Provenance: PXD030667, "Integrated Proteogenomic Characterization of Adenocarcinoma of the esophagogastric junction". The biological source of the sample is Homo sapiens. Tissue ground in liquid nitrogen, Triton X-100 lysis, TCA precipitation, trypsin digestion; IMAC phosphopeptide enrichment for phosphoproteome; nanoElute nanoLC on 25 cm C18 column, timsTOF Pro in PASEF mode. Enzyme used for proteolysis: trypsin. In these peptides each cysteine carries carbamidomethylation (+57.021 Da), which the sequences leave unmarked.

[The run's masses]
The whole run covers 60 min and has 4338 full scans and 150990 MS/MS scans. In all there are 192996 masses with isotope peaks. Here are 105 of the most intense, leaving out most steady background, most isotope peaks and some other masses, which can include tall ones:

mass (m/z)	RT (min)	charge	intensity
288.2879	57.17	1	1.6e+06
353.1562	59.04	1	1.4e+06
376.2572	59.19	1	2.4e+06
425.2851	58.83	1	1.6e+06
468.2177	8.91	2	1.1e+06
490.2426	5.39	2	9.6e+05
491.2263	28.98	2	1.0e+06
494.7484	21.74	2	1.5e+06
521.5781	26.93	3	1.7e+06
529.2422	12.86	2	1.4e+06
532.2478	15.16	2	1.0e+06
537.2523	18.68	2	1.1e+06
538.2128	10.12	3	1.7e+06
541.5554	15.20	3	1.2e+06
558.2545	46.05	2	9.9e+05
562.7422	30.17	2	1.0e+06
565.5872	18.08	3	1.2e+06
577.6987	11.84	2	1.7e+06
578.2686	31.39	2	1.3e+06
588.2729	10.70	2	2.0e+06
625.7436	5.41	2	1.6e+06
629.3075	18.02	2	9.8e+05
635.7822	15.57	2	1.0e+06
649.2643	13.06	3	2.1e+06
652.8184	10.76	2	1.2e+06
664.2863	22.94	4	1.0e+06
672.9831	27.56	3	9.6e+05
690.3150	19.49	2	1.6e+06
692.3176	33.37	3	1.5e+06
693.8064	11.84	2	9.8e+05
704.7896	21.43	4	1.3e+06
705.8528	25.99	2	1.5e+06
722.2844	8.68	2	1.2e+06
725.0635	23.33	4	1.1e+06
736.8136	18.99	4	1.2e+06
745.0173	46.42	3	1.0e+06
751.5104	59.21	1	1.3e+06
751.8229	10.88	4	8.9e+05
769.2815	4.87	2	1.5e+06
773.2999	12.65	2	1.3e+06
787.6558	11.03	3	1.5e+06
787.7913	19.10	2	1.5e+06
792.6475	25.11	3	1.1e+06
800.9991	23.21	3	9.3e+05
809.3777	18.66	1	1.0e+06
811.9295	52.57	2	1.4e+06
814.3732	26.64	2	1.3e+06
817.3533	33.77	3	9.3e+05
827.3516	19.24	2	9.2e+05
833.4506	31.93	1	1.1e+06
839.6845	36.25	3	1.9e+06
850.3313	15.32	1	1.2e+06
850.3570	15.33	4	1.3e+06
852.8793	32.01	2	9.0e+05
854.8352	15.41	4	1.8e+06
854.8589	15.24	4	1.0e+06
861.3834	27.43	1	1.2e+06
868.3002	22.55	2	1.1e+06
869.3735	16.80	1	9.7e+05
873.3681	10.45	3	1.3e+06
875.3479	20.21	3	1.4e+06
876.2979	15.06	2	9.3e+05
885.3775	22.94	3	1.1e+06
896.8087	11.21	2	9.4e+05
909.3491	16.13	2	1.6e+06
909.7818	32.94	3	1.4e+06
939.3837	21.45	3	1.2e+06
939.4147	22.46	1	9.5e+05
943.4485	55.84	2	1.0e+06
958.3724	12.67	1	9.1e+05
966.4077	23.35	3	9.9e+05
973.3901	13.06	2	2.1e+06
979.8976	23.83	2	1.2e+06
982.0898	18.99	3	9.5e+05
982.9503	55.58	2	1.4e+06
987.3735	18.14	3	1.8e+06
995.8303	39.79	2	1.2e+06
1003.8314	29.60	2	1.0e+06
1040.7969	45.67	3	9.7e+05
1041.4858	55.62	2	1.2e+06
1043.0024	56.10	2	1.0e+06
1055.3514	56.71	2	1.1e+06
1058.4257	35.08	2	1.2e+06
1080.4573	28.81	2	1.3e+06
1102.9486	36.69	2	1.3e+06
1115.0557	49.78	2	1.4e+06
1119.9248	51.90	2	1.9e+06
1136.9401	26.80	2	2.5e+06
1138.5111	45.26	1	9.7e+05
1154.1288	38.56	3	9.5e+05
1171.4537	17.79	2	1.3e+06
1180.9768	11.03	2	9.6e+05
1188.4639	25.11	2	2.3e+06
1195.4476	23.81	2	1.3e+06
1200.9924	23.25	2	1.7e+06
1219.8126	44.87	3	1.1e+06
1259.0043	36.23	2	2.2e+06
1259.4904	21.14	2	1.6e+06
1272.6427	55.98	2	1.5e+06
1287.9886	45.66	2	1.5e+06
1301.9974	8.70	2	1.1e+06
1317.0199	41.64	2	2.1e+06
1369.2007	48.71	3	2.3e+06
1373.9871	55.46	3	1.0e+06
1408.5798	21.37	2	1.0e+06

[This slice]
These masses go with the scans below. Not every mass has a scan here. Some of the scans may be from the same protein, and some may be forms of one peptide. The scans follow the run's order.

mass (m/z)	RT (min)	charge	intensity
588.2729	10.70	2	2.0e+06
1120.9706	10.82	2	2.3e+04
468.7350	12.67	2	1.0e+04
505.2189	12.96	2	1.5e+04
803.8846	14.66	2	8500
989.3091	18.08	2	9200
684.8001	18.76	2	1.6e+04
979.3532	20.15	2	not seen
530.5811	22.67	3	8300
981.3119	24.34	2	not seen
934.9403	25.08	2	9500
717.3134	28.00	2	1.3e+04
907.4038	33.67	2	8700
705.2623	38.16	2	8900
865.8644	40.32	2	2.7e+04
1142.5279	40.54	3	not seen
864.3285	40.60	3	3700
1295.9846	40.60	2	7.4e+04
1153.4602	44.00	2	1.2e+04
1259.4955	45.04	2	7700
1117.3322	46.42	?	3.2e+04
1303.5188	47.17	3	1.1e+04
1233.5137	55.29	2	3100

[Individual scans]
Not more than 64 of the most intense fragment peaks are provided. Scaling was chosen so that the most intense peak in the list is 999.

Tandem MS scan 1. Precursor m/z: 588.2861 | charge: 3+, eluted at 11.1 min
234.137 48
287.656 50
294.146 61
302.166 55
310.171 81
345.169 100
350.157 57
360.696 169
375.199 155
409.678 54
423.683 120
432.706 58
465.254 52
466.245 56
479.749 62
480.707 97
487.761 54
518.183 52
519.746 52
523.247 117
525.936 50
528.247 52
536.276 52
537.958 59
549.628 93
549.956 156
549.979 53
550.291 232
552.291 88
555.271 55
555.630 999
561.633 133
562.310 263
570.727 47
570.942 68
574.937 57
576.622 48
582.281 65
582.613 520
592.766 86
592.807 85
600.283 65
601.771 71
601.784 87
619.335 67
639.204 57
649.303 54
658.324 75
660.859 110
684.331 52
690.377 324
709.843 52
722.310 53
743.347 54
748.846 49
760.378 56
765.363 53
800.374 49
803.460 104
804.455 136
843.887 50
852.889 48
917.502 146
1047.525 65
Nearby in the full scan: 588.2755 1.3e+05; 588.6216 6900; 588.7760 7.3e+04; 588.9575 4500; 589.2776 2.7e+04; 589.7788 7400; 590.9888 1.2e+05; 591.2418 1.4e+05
Candidates, best first: {"RKNT[Phospho]HENIQLSQSK": "90%"}
From: Membrane-bound glycerophospholipid O-acyltransferase 2 (MBOAT2, Q6ZWT7)
Labelled peaks:
p-H3PO4+++: 555.630
p-NH3+++: 582.613
y(6)+: 690.377
y(8)+: 917.502
b(6)++: 423.683
y(7)+: 803.460
b(7)++: 480.707
b(9)-H3PO4++: 552.291
b(9)-NH3++: 592.766
b(5)-H3PO4++: 310.171
b(5)-H3PO4+: 619.335
p-H2O+++: 582.281
b(5)-H2O++: 350.157
b(10)-NH3++: 649.303
b(12)++: 765.363

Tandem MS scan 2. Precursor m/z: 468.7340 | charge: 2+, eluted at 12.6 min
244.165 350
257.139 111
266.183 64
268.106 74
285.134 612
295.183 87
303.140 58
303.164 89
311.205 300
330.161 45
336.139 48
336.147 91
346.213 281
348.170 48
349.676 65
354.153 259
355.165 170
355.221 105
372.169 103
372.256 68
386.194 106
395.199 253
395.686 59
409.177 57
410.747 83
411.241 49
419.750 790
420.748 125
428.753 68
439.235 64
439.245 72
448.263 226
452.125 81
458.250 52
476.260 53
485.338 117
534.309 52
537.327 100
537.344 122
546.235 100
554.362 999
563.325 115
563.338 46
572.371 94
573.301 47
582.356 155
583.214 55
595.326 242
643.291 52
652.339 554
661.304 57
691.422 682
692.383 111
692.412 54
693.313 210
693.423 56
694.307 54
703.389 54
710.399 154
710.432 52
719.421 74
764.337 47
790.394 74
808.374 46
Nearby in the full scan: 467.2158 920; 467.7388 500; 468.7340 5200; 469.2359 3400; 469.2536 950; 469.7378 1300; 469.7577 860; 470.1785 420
Candidates, best first: {"FHS[Phospho]LKPK": "99%"}
From: EH domain-containing protein 2 (EHD2, Q9NZN4) (or a close relative)
Labelled peaks:
y(5)-H3PO4+: 554.362
p-H3PO4++: 419.750
y(6)-H3PO4+: 691.422
b(2)+: 285.134
y(5)+: 652.339
y(2)+: 244.165
y(6)-H3PO4++: 346.213
b(3)-H3PO4+: 354.153
y(6)++: 395.199
b(5)-H3PO4+: 595.326
b(5)+: 693.313
y(4)+: 485.338
a(2)+: 257.139
b(6)-H3PO4+: 692.383
y(6)-H2O++: 386.194
b(3)+: 452.125
y(3)+: 372.256
b(6)++: 395.686

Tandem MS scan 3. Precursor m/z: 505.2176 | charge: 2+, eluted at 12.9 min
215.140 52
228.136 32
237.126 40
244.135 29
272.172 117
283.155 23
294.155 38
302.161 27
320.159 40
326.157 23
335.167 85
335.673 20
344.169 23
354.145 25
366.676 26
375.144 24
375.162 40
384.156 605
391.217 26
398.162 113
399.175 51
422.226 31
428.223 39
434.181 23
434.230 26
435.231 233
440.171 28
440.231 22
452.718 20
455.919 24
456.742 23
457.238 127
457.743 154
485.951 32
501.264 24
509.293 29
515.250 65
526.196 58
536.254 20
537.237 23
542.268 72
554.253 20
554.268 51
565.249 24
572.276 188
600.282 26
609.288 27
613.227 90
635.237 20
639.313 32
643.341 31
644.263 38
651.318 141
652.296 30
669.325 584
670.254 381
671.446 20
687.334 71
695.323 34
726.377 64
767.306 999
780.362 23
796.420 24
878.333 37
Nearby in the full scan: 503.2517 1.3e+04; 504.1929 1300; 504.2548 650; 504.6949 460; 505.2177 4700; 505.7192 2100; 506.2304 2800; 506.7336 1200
Candidates, best first: {"IEPGSSS[Phospho]PR": "75%", "IEPGSS[Phospho]SPR": "25%"}
The site of the modification is ambiguous.
From: Ras-specific guanine nucleotide-releasing factor RalGPS1 (RALGPS1, Q5JS13)
Labelled peaks under the best match:
y(7)+: 767.306
y(7)++: 384.156
y(7)-H3PO4+: 669.325
y(6)+: 670.254
y(6)-H3PO4+: 572.276
y(2)+: 272.172
y(5)+: 613.227
y(7)-H3PO4++: 335.167
y(5)-H3PO4+: 515.250
y(4)+: 526.196
a(2)+: 215.140
y(4)-H3PO4+: 428.223
y(8)-H2O+: 878.333
y(8)-NH3++: 440.171

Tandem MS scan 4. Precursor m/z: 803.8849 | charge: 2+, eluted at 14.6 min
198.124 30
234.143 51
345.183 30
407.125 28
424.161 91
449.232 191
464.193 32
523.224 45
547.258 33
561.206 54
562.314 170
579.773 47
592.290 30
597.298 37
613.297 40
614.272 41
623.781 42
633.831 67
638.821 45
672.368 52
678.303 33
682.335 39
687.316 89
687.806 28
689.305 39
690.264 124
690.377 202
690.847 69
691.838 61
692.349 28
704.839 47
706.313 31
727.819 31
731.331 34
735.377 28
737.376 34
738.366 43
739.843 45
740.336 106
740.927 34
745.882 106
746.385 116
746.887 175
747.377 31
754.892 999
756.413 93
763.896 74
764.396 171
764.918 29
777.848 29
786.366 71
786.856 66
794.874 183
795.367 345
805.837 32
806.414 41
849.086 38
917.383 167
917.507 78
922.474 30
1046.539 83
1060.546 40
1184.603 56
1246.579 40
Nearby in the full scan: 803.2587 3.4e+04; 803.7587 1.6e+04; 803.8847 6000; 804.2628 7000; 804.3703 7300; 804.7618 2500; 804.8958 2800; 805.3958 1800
Against scan 1, this peptide measures about 156.08 Da lighter. The peaks in common include scan 1's y(6)+ and y(8)+. Shifted by that mass, divided by the ion's charge: that scan's b(12)++ to 687.316 (b(11)++ here).
Candidates, best first: {"KNT[Phospho]HENIQLSQSK": "99%"}
From: Membrane-bound glycerophospholipid O-acyltransferase 2 (MBOAT2, Q6ZWT7)
Labelled peaks:
p-H3PO4++: 754.892
p-NH3++: 795.367
y(6)+: 690.377
y(4)+: 449.232
p-H2O++: 794.874
y(5)+: 562.314
b(7)+: 917.383
b(5)+: 690.264
b(3)+: 424.161
b(11)++: 687.316
y(9)+: 1046.539
y(8)+: 917.507
y(12)-H3PO4++: 690.847
y(11)-H3PO4++: 633.831
y(6)-H2O+: 672.368
y(2)+: 234.143
b(9)++: 579.773
y(12)++: 739.843
b(8)++: 523.224
b(10)-H2O++: 614.272
b(9)-H3PO4+: 1060.546
y(12)-NH3++: 731.331
b(11)-H2O++: 678.303
b(6)-H3PO4+: 706.313
b(5)-H3PO4+: 592.290
y(3)-NH3+: 345.183
b(3)-NH3+: 407.125

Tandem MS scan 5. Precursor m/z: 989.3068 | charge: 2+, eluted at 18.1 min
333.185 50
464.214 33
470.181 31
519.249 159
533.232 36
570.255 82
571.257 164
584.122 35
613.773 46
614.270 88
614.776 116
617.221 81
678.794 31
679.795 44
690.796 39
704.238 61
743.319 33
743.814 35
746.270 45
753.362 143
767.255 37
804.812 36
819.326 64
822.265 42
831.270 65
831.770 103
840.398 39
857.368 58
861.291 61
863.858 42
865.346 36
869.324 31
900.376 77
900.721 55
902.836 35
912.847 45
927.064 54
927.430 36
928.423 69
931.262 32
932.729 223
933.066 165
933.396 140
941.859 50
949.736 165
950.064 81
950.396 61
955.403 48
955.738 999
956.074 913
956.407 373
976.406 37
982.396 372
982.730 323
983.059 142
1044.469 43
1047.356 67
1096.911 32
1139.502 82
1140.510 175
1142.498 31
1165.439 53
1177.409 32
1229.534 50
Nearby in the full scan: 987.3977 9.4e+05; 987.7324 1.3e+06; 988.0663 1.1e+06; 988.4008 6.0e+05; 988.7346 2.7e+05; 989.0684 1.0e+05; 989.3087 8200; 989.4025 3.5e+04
Candidates, best first: {"GPDEAM[Oxidation]EDGEEGS[Phospho]DDEAE": "85%"}
From: EH domain-containing protein 2 (EHD2, Q9NZN4)
Labelled peaks:
b(6)+: 617.221
b(10)+: 1047.356
b(8)+: 861.291
y(7)-H3PO4+: 704.238
b(7)+: 746.270
y(8)+: 931.262
b(5)+: 470.181

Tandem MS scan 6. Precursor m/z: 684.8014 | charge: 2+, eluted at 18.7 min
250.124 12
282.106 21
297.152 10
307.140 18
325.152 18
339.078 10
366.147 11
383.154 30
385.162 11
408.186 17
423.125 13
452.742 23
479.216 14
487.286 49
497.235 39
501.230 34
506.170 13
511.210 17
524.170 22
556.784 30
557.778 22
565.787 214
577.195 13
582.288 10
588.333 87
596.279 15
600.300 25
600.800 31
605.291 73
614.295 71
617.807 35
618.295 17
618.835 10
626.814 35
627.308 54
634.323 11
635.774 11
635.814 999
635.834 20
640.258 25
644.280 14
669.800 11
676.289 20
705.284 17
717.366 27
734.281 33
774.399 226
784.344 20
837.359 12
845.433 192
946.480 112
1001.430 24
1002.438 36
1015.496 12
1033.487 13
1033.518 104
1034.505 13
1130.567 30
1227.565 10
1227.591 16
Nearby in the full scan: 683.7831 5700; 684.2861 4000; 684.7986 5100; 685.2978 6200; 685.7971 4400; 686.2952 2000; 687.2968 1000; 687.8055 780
Candidates, best first: {"AS[Phospho]PSTAGETPSGVK": "99%"}
From: Translation initiation factor eIF2B subunit delta (EIF2B4, Q9UI10)
Labelled peaks:
p-H3PO4++: 635.814
y(8)+: 774.399
y(12)++: 565.787
y(9)+: 845.433
y(10)+: 946.480
y(11)+: 1033.518
y(6)+: 588.333
y(5)+: 487.286
b(6)-H3PO4+: 497.235
y(13)-H3PO4++ isotope: 600.800
y(12)-H2O++: 556.784
y(12)+: 1130.567
y(7)+: 717.366
y(13)-H3PO4++: 600.300
b(5)+: 524.170
p-NH3++: 676.289
b(9)-H3PO4+: 784.344
b(4)-H3PO4+: 325.152
b(6)-H2O+: 577.195
b(5)-H2O+: 506.170
b(4)+: 423.125
y(11)-H2O+: 1015.496

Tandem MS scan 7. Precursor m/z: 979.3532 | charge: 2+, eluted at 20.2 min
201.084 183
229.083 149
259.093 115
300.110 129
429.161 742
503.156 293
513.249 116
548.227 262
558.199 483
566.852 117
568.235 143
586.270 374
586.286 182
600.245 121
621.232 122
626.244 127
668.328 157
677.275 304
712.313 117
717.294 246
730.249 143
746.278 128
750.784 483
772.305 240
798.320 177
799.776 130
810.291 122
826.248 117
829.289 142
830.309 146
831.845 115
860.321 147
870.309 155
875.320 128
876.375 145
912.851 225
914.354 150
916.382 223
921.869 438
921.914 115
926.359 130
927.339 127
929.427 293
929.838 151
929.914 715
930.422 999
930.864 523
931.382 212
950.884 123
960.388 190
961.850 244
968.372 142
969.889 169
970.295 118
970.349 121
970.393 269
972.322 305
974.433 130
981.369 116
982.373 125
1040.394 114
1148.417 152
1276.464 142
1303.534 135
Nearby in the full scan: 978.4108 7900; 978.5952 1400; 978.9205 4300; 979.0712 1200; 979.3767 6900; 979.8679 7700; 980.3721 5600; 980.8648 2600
Candidates, best first: not identified

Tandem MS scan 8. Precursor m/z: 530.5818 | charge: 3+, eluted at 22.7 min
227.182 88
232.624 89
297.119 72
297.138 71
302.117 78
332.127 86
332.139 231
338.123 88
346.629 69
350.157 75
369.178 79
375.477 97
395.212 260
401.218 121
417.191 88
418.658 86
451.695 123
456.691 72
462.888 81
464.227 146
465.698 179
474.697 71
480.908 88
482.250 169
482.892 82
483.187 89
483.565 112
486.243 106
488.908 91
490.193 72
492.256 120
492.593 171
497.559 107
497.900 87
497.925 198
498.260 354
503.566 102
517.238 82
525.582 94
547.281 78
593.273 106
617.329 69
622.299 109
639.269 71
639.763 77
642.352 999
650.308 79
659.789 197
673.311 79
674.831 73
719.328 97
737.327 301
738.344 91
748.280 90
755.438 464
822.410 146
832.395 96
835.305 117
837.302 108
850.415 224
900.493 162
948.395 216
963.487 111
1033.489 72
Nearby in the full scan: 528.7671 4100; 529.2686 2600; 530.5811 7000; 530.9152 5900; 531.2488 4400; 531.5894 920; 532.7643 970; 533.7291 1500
Candidates, best first: {"RTHS[Phospho]EGSLLQEPR": "95%"}
From: Regulator of G-protein signaling 3 (RGS3, P49796)
Labelled peaks:
y(5)+: 642.352
y(6)+: 755.438
p-H3PO4+++ isotope: 498.260
b(7)-H3PO4+: 737.327
b(3)+: 395.212
b(8)-H3PO4+: 850.415
b(8)+: 948.395
p-H3PO4+++: 497.925
b(11)++: 659.789
b(8)-H2O++: 465.698
b(9)-H3PO4++: 482.250
b(4)-H3PO4+: 464.227
y(3)+: 401.218
b(7)+: 835.305
b(9)-H3PO4+: 963.487
b(5)-H3PO4+: 593.273
b(6)+: 748.280
b(4)-H3PO4++: 232.624
b(6)-H3PO4+: 650.308
b(8)++: 474.697
b(5)-H3PO4++: 297.138

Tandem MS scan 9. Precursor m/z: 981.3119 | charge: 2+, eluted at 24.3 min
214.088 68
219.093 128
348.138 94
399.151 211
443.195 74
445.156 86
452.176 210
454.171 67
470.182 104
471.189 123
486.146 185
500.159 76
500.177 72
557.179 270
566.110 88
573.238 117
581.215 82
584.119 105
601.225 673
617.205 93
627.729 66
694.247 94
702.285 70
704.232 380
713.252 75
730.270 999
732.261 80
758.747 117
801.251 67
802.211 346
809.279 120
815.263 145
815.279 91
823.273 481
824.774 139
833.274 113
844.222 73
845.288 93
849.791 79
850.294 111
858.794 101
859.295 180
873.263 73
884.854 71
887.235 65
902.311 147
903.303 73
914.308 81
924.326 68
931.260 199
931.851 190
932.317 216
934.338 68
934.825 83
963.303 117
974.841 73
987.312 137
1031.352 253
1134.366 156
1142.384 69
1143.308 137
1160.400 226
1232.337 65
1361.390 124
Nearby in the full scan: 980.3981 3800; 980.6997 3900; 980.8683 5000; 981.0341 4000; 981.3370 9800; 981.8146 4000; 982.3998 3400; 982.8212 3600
Against scan 5, the neutral mass is about 15.99 Da lighter. Shared peaks include scan 5's b(5)+ and y(8)+. Moved by the same mass: that scan's b(6)+ to 601.225, b(7)+ to 730.270, b(8)+ to 845.288, b(10)+ to 1031.352.
Candidates, best first: {"GPDEAMEDGEEGS[Phospho]DDEAE": "99%"}
From: EH domain-containing protein 2 (EHD2, Q9NZN4)
Labelled peaks:
b(7)+: 730.270
b(6)+: 601.225
y(7)-H3PO4+: 704.232
y(7)+: 802.211
b(10)+: 1031.352
b(11)+: 1160.400
p-H3PO4++: 932.317
b(4)+: 399.151
b(5)-H2O+: 452.176
y(8)+: 931.260
y(11)-H3PO4+: 1134.366
b(9)+: 902.311
y(2)+: 219.093
y(12)+: 1361.390
y(8)-H3PO4+: 833.274
b(5)+: 470.182
y(3)+: 348.138
b(8)+: 845.288
y(4)-H2O+: 445.156
b(11)-H2O+: 1142.384
y(11)+: 1232.337

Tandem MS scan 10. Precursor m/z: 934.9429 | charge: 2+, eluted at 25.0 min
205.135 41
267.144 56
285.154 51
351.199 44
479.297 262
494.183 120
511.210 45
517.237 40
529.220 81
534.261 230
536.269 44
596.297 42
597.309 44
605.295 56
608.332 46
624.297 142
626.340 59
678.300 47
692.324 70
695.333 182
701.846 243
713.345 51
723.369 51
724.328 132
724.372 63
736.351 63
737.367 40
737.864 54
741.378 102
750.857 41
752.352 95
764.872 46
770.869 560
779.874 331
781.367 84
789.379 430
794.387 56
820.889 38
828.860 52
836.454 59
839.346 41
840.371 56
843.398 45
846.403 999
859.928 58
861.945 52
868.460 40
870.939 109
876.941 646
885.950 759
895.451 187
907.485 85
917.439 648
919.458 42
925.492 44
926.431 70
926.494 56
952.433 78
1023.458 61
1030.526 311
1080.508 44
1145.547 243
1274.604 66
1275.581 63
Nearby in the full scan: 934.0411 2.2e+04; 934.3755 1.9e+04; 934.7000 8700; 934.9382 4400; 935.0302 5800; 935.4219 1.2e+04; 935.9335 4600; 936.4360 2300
Candidates, best first: {"LVSS[Phospho]KEDLAGPSAGSGSAR": "85%", "LVS[Phospho]SKEDLAGPSAGSGSAR": "15%"}
The site of the modification is ambiguous.
From: Ras-specific guanine nucleotide-releasing factor RalGPS1 (RALGPS1, Q5JS13)
Labelled peaks under the best match:
y(10)+: 846.403
p-H3PO4++: 885.950
y(11)+: 917.439
y(9)+: 789.379
y(17)-H3PO4++: 779.874
y(12)+: 1030.526
y(13)+: 1145.547
y(15)++: 701.846
y(6)+: 534.261
b(6)+: 724.328
b(7)-H3PO4+: 741.378
b(8)+: 952.433
p-NH3++: 926.431
y(8)+: 692.324
y(14)+: 1274.604
y(16)-H3PO4++: 736.351
b(9)+: 1023.458
b(6)-H3PO4+: 626.340
y(7)+: 605.295
y(17)++: 828.860
b(10)+: 1080.508
b(9)-H3PO4+: 925.492
b(7)+: 839.346
y(6)-NH3+: 517.237

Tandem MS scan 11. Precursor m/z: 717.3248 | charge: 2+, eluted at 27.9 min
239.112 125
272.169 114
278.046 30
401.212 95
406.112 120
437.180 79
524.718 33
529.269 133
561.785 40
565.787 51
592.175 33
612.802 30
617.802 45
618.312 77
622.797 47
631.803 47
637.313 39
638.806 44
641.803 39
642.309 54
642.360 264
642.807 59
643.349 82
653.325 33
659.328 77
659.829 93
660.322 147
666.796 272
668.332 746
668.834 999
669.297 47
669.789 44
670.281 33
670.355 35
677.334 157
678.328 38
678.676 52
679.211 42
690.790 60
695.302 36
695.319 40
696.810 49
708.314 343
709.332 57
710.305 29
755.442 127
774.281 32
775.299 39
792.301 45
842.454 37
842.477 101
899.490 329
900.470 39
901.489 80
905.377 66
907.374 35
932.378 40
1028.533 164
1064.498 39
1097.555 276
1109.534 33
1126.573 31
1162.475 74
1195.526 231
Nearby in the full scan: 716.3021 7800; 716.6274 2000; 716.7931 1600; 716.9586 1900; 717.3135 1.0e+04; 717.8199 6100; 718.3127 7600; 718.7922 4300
Compared with scan 8, this peptide measures about 156.09 Da lighter. The peaks in common include that scan's y(3)+, y(5)+ and y(6)+. Moved by the same mass: scan 8's b(7)+ to 679.211 (b(6)+ here), b(8)+ to 792.301 (b(7)+ here).
Candidates, best first: {"THS[Phospho]EGSLLQEPR": "99%"}
From: Regulator of G-protein signaling 3 (RGS3, P49796)
Labelled peaks:
p-H3PO4++ isotope: 668.834
p-H3PO4++: 668.332
p-H2O++: 708.314
y(8)+: 899.490
y(10)-H3PO4+: 1097.555
y(11)++: 666.796
y(5)+: 642.360
y(10)+: 1195.526
y(9)+: 1028.533
y(4)+: 529.269
y(6)+: 755.442
b(2)+: 239.112
b(3)+: 406.112
y(2)+: 272.169
y(7)+: 842.477
y(3)+: 401.212
b(4)-H3PO4+: 437.180
b(10)+: 1162.475
b(8)+: 905.377
y(11)-H3PO4++: 617.802
b(7)+: 792.301
b(6)+: 679.211
b(10)-H3PO4+: 1064.498
b(5)+: 592.175
b(7)-H2O+: 774.281

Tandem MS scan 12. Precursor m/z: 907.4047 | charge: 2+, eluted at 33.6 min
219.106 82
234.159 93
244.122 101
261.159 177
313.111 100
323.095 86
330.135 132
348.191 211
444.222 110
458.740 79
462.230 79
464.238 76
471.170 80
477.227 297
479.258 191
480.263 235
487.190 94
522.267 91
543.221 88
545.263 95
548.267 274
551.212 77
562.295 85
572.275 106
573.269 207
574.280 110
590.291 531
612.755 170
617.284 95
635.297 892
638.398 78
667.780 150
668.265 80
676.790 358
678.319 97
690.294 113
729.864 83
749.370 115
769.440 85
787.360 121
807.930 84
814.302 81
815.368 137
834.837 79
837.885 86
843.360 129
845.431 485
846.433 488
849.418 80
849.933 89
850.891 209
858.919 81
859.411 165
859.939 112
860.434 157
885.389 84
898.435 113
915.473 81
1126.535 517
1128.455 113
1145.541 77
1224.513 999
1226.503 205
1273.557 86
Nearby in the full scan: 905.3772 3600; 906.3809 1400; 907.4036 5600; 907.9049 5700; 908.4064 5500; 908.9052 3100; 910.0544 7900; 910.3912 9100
Candidates, best first: {"IFSNQPDS[Phospho]PISASQDK": "99%"}
From: Nephrocystin-4 (NPHP4, O75161)
Labelled peaks:
y(11)+: 1224.513
y(6)+: 635.297
b(5)+: 590.291
y(11)-H3PO4+: 1126.535
y(8)+ isotope: 846.433
y(8)+: 845.431
y(12)++: 676.790
y(4)+: 477.227
y(5)+: 548.267
b(3)+: 348.191
b(5)-NH3+: 573.269
b(2)+: 261.159
y(11)++: 612.755
y(12)-H2O++: 667.780
b(4)-H2O+: 444.222
b(5)-H2O+: 572.275
y(6)-H2O+: 617.284
a(5)+: 562.295
y(12)-NH3++: 668.265
b(4)+: 462.230

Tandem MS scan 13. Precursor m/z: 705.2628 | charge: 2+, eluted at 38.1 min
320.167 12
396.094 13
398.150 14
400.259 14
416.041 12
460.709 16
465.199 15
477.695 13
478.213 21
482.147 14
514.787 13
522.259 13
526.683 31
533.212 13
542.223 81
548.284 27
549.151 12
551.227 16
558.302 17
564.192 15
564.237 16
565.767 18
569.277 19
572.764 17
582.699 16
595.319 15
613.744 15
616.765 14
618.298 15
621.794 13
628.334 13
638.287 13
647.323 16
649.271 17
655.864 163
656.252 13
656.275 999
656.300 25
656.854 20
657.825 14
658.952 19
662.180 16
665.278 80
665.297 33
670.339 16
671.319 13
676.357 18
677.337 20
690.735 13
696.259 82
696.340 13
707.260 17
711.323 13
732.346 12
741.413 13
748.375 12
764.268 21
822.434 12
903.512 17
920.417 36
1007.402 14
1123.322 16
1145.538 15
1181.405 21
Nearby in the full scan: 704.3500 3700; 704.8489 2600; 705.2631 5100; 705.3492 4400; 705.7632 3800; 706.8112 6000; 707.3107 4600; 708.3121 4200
Candidates, best first: unknown

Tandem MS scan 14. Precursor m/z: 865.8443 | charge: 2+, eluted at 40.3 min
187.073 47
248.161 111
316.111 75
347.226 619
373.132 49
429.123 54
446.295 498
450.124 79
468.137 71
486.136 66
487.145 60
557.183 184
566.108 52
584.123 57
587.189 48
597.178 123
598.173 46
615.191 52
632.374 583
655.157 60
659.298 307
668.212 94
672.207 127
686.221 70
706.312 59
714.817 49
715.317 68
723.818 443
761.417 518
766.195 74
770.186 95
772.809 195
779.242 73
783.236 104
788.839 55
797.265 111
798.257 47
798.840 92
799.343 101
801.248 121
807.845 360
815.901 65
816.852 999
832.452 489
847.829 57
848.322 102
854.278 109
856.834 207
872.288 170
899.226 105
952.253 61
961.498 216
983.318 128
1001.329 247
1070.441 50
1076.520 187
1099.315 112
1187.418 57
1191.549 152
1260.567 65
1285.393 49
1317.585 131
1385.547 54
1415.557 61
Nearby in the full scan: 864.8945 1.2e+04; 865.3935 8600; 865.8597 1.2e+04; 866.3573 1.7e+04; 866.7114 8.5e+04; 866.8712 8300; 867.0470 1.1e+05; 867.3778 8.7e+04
Candidates, best first: {"GEEGS[Phospho]DDEAEWVVTK": "99%"}
From: EH domain-containing protein 2 (EHD2, Q9NZN4)
Labelled peaks:
p-H3PO4++: 816.852
y(3)+: 347.226
y(5)+: 632.374
y(6)+: 761.417
y(4)+: 446.295
y(7)+: 832.452
y(13)-H3PO4++: 723.818
y(12)-H3PO4++: 659.298
b(10)-H3PO4+: 1001.329
y(8)+: 961.498
p-H2O++: 856.834
y(13)++: 772.809
y(9)+: 1076.520
b(6)-H3PO4+: 557.183
b(9)-H3PO4+: 872.288
y(10)+: 1191.549
y(12)-H3PO4+: 1317.585
b(7)-H3PO4+: 672.207
b(8)-H3PO4+: 801.248
b(10)+: 1099.315
y(2)+: 248.161
b(8)+: 899.226
b(7)+: 770.186
b(3)+: 316.111
y(11)-H3PO4+: 1260.567
b(9)-H2O+: 952.253
y(12)+: 1415.557
b(6)+: 655.157
b(11)-H3PO4+: 1187.418
b(13)-H3PO4+: 1385.547
b(11)+: 1285.393
b(4)+: 373.132
b(2)+: 187.073

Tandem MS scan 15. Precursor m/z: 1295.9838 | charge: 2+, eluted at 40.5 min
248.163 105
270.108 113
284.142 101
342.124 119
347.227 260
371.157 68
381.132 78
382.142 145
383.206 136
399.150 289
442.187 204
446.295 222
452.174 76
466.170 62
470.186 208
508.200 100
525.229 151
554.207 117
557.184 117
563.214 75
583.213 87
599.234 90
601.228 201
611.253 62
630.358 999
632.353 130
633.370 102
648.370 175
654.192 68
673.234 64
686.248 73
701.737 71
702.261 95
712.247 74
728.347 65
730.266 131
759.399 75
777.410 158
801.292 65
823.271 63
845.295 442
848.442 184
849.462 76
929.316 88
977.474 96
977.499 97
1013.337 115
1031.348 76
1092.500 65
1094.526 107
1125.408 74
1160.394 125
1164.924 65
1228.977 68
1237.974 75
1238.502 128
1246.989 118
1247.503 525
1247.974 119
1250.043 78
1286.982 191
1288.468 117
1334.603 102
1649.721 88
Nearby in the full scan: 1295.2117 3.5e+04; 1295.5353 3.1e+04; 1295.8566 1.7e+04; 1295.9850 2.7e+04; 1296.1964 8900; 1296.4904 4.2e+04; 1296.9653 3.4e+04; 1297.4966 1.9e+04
Relative to scan 9, this peptide measures about 629.34 Da heavier. Shared peaks include scan 9's b(4)+, b(5)+, b(6)+, b(7)+, b(8)+, b(10)+ and b(11)+. Shifted by that mass: that scan's y(2)+ to 848.442 (y(7)+ here), y(3)+ to 977.499 (y(8)+ here).
Candidates, best first: {"GPDEAMEDGEEGS[Phospho]DDEAEW[Oxidation]VVTK": "99%"}
From: EH domain-containing protein 2 (EHD2, Q9NZN4)
Labelled peaks:
y(5)-H2O+: 630.358
b(8)+: 845.295
b(4)+: 399.150
y(3)+: 347.227
y(4)+: 446.295
b(5)+: 470.186
b(6)+: 601.228
p-H2O++: 1286.982
y(7)+: 848.442
y(5)+: 648.370
y(6)+: 777.410
b(7)+: 730.266
b(11)+: 1160.394
p-H3PO4++: 1246.989
b(10)-H2O+: 1013.337
b(3)+: 270.108
y(2)+: 248.163
y(8)+: 977.499
b(6)-H2O+: 583.213
b(10)+: 1031.348
b(5)-H2O+: 452.174
y(6)-H2O+: 759.399
b(7)-H2O+: 712.247
a(4)+: 371.157
y(9)+: 1092.500

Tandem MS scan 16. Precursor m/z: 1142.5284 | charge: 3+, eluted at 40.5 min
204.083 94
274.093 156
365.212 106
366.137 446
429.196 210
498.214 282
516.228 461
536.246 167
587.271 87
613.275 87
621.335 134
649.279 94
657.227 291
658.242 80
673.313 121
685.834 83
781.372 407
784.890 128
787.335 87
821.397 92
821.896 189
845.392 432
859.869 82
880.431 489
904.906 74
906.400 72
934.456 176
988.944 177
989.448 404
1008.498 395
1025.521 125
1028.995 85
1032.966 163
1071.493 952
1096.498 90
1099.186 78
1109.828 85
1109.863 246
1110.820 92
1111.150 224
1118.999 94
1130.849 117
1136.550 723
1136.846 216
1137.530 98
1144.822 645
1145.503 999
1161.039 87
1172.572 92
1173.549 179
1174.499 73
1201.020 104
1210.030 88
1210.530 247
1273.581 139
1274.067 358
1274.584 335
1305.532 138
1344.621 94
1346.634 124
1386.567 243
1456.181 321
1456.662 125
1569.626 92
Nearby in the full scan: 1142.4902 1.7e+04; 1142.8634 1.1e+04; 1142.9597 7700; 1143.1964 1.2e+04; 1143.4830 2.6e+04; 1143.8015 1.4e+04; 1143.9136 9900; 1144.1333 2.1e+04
Candidates, best first: {"VEEASPPAVQQPTDPAS[Phospho]PTVATTPEPVGSDAGDK": "85%"}
From: DNA (cytosine-5)-methyltransferase 3A (DNMT3A, Q9Y6K1)
Labelled peaks:
y(23)++: 1145.503
y(11)+: 1071.493
b(11)+: 1136.550
b(9)+: 880.431
b(5)+: 516.228
y(9)+: 845.392
b(8)+: 781.372
y(20)++ isotope: 989.448
b(10)+: 1008.498
b(5)-H2O+: 498.214
p-H3PO4+++: 1109.863
p-NH3+++: 1136.846
b(4)+: 429.196
y(20)++: 988.944
y(11)++: 536.246
y(13)+: 1273.581
internal PPAVQQ: 621.335
y(24)-NH3++: 1201.020
y(7)+: 649.279
y(14)+: 1344.621
y(17)++: 821.397
b(6)+: 613.275
y(18)++: 904.906

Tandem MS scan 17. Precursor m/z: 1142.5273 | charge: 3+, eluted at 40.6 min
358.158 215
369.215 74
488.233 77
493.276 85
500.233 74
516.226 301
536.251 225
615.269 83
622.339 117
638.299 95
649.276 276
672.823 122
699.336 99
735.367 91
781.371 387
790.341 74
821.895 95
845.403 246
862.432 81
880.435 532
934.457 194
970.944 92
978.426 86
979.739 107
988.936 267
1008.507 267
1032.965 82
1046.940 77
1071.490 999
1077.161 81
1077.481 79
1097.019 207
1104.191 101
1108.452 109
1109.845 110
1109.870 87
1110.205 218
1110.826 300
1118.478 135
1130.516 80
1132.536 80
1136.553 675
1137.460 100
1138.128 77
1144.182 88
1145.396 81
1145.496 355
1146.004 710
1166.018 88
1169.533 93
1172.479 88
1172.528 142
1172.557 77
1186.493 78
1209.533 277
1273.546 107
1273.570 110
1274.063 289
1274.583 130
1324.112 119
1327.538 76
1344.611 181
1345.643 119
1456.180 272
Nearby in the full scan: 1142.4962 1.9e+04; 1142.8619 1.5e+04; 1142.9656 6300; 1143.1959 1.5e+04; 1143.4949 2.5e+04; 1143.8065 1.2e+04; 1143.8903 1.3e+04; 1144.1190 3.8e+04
Same precursor as scan 16 and at about the same time. Recurring here: that scan's y(7)+, y(9)+, y(11)+, y(11)++, y(13)+, y(14)+, y(20)++ and y(23)++.
Candidates, best first: {"VEEASPPAVQQPTDPAS[Phospho]PTVATTPEPVGSDAGDK": "75%", "VEEASPPAVQQPTDPASPT[Phospho]VATTPEPVGSDAGDK": "10%"}
The site of the modification is ambiguous.
From: DNA (cytosine-5)-methyltransferase 3A (DNMT3A, Q9Y6K1)
Labelled peaks under the best match:
y(11)+: 1071.490
y(23)++ isotope: 1146.004
b(11)+: 1136.553
b(9)+: 880.435
b(8)+: 781.371
y(23)++: 1145.496
b(5)+: 516.226
y(24)++: 1209.533
y(7)+: 649.276
y(20)++: 988.936
b(10)+: 1008.507
y(9)+: 845.403
y(11)++: 536.251
p-H3PO4+++ isotope: 1110.205
b(3)+: 358.158
y(14)+: 1344.611
y(13)+ isotope: 1274.583
y(14)++: 672.823
y(13)+: 1273.570
p-H3PO4+++: 1109.870
internal PPAVQ: 493.276
b(9)-H2O+: 862.432
a(5)+: 488.233
y(12)+: 1172.557

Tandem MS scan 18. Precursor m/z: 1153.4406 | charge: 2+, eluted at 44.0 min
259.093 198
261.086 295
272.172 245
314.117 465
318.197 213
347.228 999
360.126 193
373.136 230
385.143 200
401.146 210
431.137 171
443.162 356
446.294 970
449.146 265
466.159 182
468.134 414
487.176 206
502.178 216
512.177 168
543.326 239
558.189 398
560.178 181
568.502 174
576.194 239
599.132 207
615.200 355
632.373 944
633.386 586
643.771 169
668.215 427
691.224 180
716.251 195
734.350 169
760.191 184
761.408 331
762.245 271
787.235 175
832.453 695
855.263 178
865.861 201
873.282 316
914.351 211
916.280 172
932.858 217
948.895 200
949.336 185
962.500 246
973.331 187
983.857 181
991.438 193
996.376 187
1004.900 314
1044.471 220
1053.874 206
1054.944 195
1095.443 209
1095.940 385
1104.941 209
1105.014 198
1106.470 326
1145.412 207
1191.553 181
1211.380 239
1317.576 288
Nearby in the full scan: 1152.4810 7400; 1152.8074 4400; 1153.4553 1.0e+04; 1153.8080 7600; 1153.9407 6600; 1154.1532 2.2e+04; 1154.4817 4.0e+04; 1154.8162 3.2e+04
Against scan 14, this peptide measures about 575.19 Da heavier. The peaks in common include that scan's y(3)+, y(4)+, y(5)+, y(6)+, y(7)+ and y(10)+.
Candidates, best first: {"EAMEDGEEGS[Phospho]DDEAEWVVTK": "90%"}
From: EH domain-containing protein 2 (EHD2, Q9NZN4)
Labelled peaks:
y(3)+: 347.228
y(4)+: 446.294
y(5)+: 632.373
y(7)+: 832.453
b(3)-H2O+: 314.117
b(5)-H2O+: 558.189
b(4)-H2O+: 443.162
b(6)-H2O+: 615.200
y(6)+: 761.408
b(8)-H2O+: 873.282
y(12)-H3PO4+: 1317.576
b(5)+: 576.194
internal GEEG: 373.136
y(16)-H2O++: 914.351
y(10)+: 1191.553
internal EDGE: 431.137

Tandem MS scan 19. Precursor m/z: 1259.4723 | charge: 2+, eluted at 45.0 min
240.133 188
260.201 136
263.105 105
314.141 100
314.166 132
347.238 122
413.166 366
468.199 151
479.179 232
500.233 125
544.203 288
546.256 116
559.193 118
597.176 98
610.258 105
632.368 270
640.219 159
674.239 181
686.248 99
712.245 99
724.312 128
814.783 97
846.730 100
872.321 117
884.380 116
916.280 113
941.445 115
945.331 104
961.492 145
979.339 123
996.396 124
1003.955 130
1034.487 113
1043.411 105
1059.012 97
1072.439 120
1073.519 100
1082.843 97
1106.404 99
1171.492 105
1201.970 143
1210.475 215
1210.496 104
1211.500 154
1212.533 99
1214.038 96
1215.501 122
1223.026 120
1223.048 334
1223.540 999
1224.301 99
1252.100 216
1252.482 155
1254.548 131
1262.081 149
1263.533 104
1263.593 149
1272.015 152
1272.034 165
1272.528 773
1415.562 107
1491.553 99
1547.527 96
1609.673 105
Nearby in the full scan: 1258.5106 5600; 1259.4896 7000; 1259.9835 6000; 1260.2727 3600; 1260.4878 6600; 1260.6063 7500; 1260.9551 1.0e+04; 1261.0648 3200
Compared with scan 14, the neutral mass is about 787.26 Da heavier. The peaks in common include scan 14's y(5)+, y(8)+ and y(12)+.
Candidates, best first: {"PDEAMEDGEEGS[Phospho]DDEAEWVVTK": "60%"}
From: EH domain-containing protein 2 (EHD2, Q9NZN4), if the peptide is right
Labelled peaks:
b(4)+: 413.166
b(5)+: 544.203
y(5)+: 632.368
p-H3PO4++: 1210.475
y(8)+: 961.492
y(12)+: 1415.562

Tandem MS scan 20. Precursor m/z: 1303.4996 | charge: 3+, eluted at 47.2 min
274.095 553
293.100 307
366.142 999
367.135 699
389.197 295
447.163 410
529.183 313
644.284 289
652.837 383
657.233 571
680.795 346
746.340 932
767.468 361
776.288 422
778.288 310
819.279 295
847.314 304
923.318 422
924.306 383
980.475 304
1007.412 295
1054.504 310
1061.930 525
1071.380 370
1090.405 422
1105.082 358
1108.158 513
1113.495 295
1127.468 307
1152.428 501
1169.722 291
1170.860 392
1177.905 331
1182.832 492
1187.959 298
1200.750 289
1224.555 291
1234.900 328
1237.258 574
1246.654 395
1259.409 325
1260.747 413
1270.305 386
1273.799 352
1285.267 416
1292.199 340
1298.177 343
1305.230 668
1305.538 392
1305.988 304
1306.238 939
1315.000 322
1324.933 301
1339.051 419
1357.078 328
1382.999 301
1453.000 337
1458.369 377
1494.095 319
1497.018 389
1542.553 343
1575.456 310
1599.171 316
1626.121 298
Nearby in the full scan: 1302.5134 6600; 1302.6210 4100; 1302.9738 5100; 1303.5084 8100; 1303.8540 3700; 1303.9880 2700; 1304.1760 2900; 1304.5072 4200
Candidates, best first: {"GQNM[Oxidation]DDVM[Oxidation]VLVDS[Phospho]EEEEEEEEEEDAAVGEQEGAR": "45%", "EKQEEEVDYESEEEEEREGEENDDEDM[Oxidation]QEER picked at isotope +1": "15%"}
The evidence is split between these peptides.
From: Isoform 2 of V-set and immunoglobulin domain-containing protein 10 (VSIG10, Q8N0Z9-2), if the peptide is right
Labelled peaks under the best match:
y(7)+: 746.340
b(7)+: 776.288
b(8)+: 923.318
b(4)+: 447.163
y(13)++: 680.795
y(21)-H2O++: 1187.959

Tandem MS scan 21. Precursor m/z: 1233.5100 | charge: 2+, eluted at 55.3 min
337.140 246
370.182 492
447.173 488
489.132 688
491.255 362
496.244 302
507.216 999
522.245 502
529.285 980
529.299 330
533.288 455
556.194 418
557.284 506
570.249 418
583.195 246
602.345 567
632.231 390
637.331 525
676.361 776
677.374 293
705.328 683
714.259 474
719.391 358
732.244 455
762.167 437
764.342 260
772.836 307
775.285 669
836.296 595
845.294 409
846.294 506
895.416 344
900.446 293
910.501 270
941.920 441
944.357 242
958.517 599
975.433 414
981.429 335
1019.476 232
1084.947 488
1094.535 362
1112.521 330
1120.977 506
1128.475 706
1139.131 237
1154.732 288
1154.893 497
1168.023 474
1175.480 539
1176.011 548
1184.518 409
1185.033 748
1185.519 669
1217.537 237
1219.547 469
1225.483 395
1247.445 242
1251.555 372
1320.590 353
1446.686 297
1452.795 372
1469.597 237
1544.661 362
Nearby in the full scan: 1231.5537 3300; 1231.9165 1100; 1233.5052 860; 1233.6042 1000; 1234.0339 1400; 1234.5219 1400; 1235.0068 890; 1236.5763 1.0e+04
Candidates, best first: {"EELDEDDIIS[Phospho]DPDSHFPAWR": "90%"}
From: Putative RNA polymerase II subunit B1 CTD phosphatase RPAP2 (RPAP2, Q8IXW5)
Labelled peaks:
y(4)+: 529.285
y(12)-H3PO4++: 705.328
b(7)+: 846.294
p-H3PO4++: 1184.518
y(9)+: 1112.521
y(7)+: 900.446

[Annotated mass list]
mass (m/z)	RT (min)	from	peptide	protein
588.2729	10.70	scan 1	RKNT[Phospho]HENIQLSQSK	MBOAT2
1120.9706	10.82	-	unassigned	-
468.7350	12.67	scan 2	FHS[Phospho]LKPK	EHD2 (or a close relative)
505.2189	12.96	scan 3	IEPGSSS[Phospho]PR (site uncertain)	RALGPS1
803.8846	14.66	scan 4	KNT[Phospho]HENIQLSQSK	MBOAT2
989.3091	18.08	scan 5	GPDEAM[Oxidation]EDGEEGS[Phospho]DDEAE	EHD2
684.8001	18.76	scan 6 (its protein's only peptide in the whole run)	AS[Phospho]PSTAGETPSGVK	EIF2B4 (rests on one peptide)
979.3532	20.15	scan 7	unassigned	-
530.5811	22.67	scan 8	RTHS[Phospho]EGSLLQEPR	RGS3
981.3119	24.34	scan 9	GPDEAMEDGEEGS[Phospho]DDEAE	EHD2
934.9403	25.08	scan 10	LVSS[Phospho]KEDLAGPSAGSGSAR (site uncertain)	RALGPS1
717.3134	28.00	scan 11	THS[Phospho]EGSLLQEPR	RGS3
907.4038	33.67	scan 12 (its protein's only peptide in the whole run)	IFSNQPDS[Phospho]PISASQDK	NPHP4 (rests on one peptide)
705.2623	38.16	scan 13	unassigned	-
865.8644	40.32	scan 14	GEEGS[Phospho]DDEAEWVVTK	EHD2
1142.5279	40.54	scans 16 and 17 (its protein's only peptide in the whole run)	VEEASPPAVQQPTDPAS[Phospho]PTVATTPEPVGSDAGDK	DNMT3A (rests on one peptide)
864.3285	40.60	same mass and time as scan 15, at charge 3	GPDEAMEDGEEGS[Phospho]DDEAEW[Oxidation]VVTK	EHD2
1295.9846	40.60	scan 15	GPDEAMEDGEEGS[Phospho]DDEAEW[Oxidation]VVTK	EHD2
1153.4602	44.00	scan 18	EAMEDGEEGS[Phospho]DDEAEWVVTK	EHD2
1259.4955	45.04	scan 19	PDEAMEDGEEGS[Phospho]DDEAEWVVTK (uncertain)	EHD2, if the peptide is right
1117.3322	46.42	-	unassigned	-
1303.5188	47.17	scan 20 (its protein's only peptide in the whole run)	GQNM[Oxidation]DDVM[Oxidation]VLVDS[Phospho]EEEEEEEEEEDAAVGEQEGAR (only a guess)	VSIG10, if the peptide is right (rests on one peptide)
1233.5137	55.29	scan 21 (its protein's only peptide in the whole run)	EELDEDDIIS[Phospho]DPDSHFPAWR	RPAP2 (rests on one peptide)

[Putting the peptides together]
- Scans 1 and 4: 2 peptides of Membrane-bound glycerophospholipid O-acyltransferase 2 (MBOAT2, Q6ZWT7). These scans cover residues 471-484 of its 520 residues.
- Scans 2, 5, 9, 14, 15 and 18: 5 peptides of EH domain-containing protein 2 (EHD2, Q9NZN4). These scans cover residues 371-377 and 426-448 of its 543 residues. 1 of the peptides could also come from a close relative. Scan 19 may belong here too.
- Scans 3 and 10: 2 peptides of Ras-specific guanine nucleotide-releasing factor RalGPS1 (RALGPS1, Q5JS13). These scans cover residues 286-313 of its 557 residues.
- Scans 8 and 11: 2 peptides of Regulator of G-protein signaling 3 (RGS3, P49796). These scans cover residues 940-952 of its 1198 residues.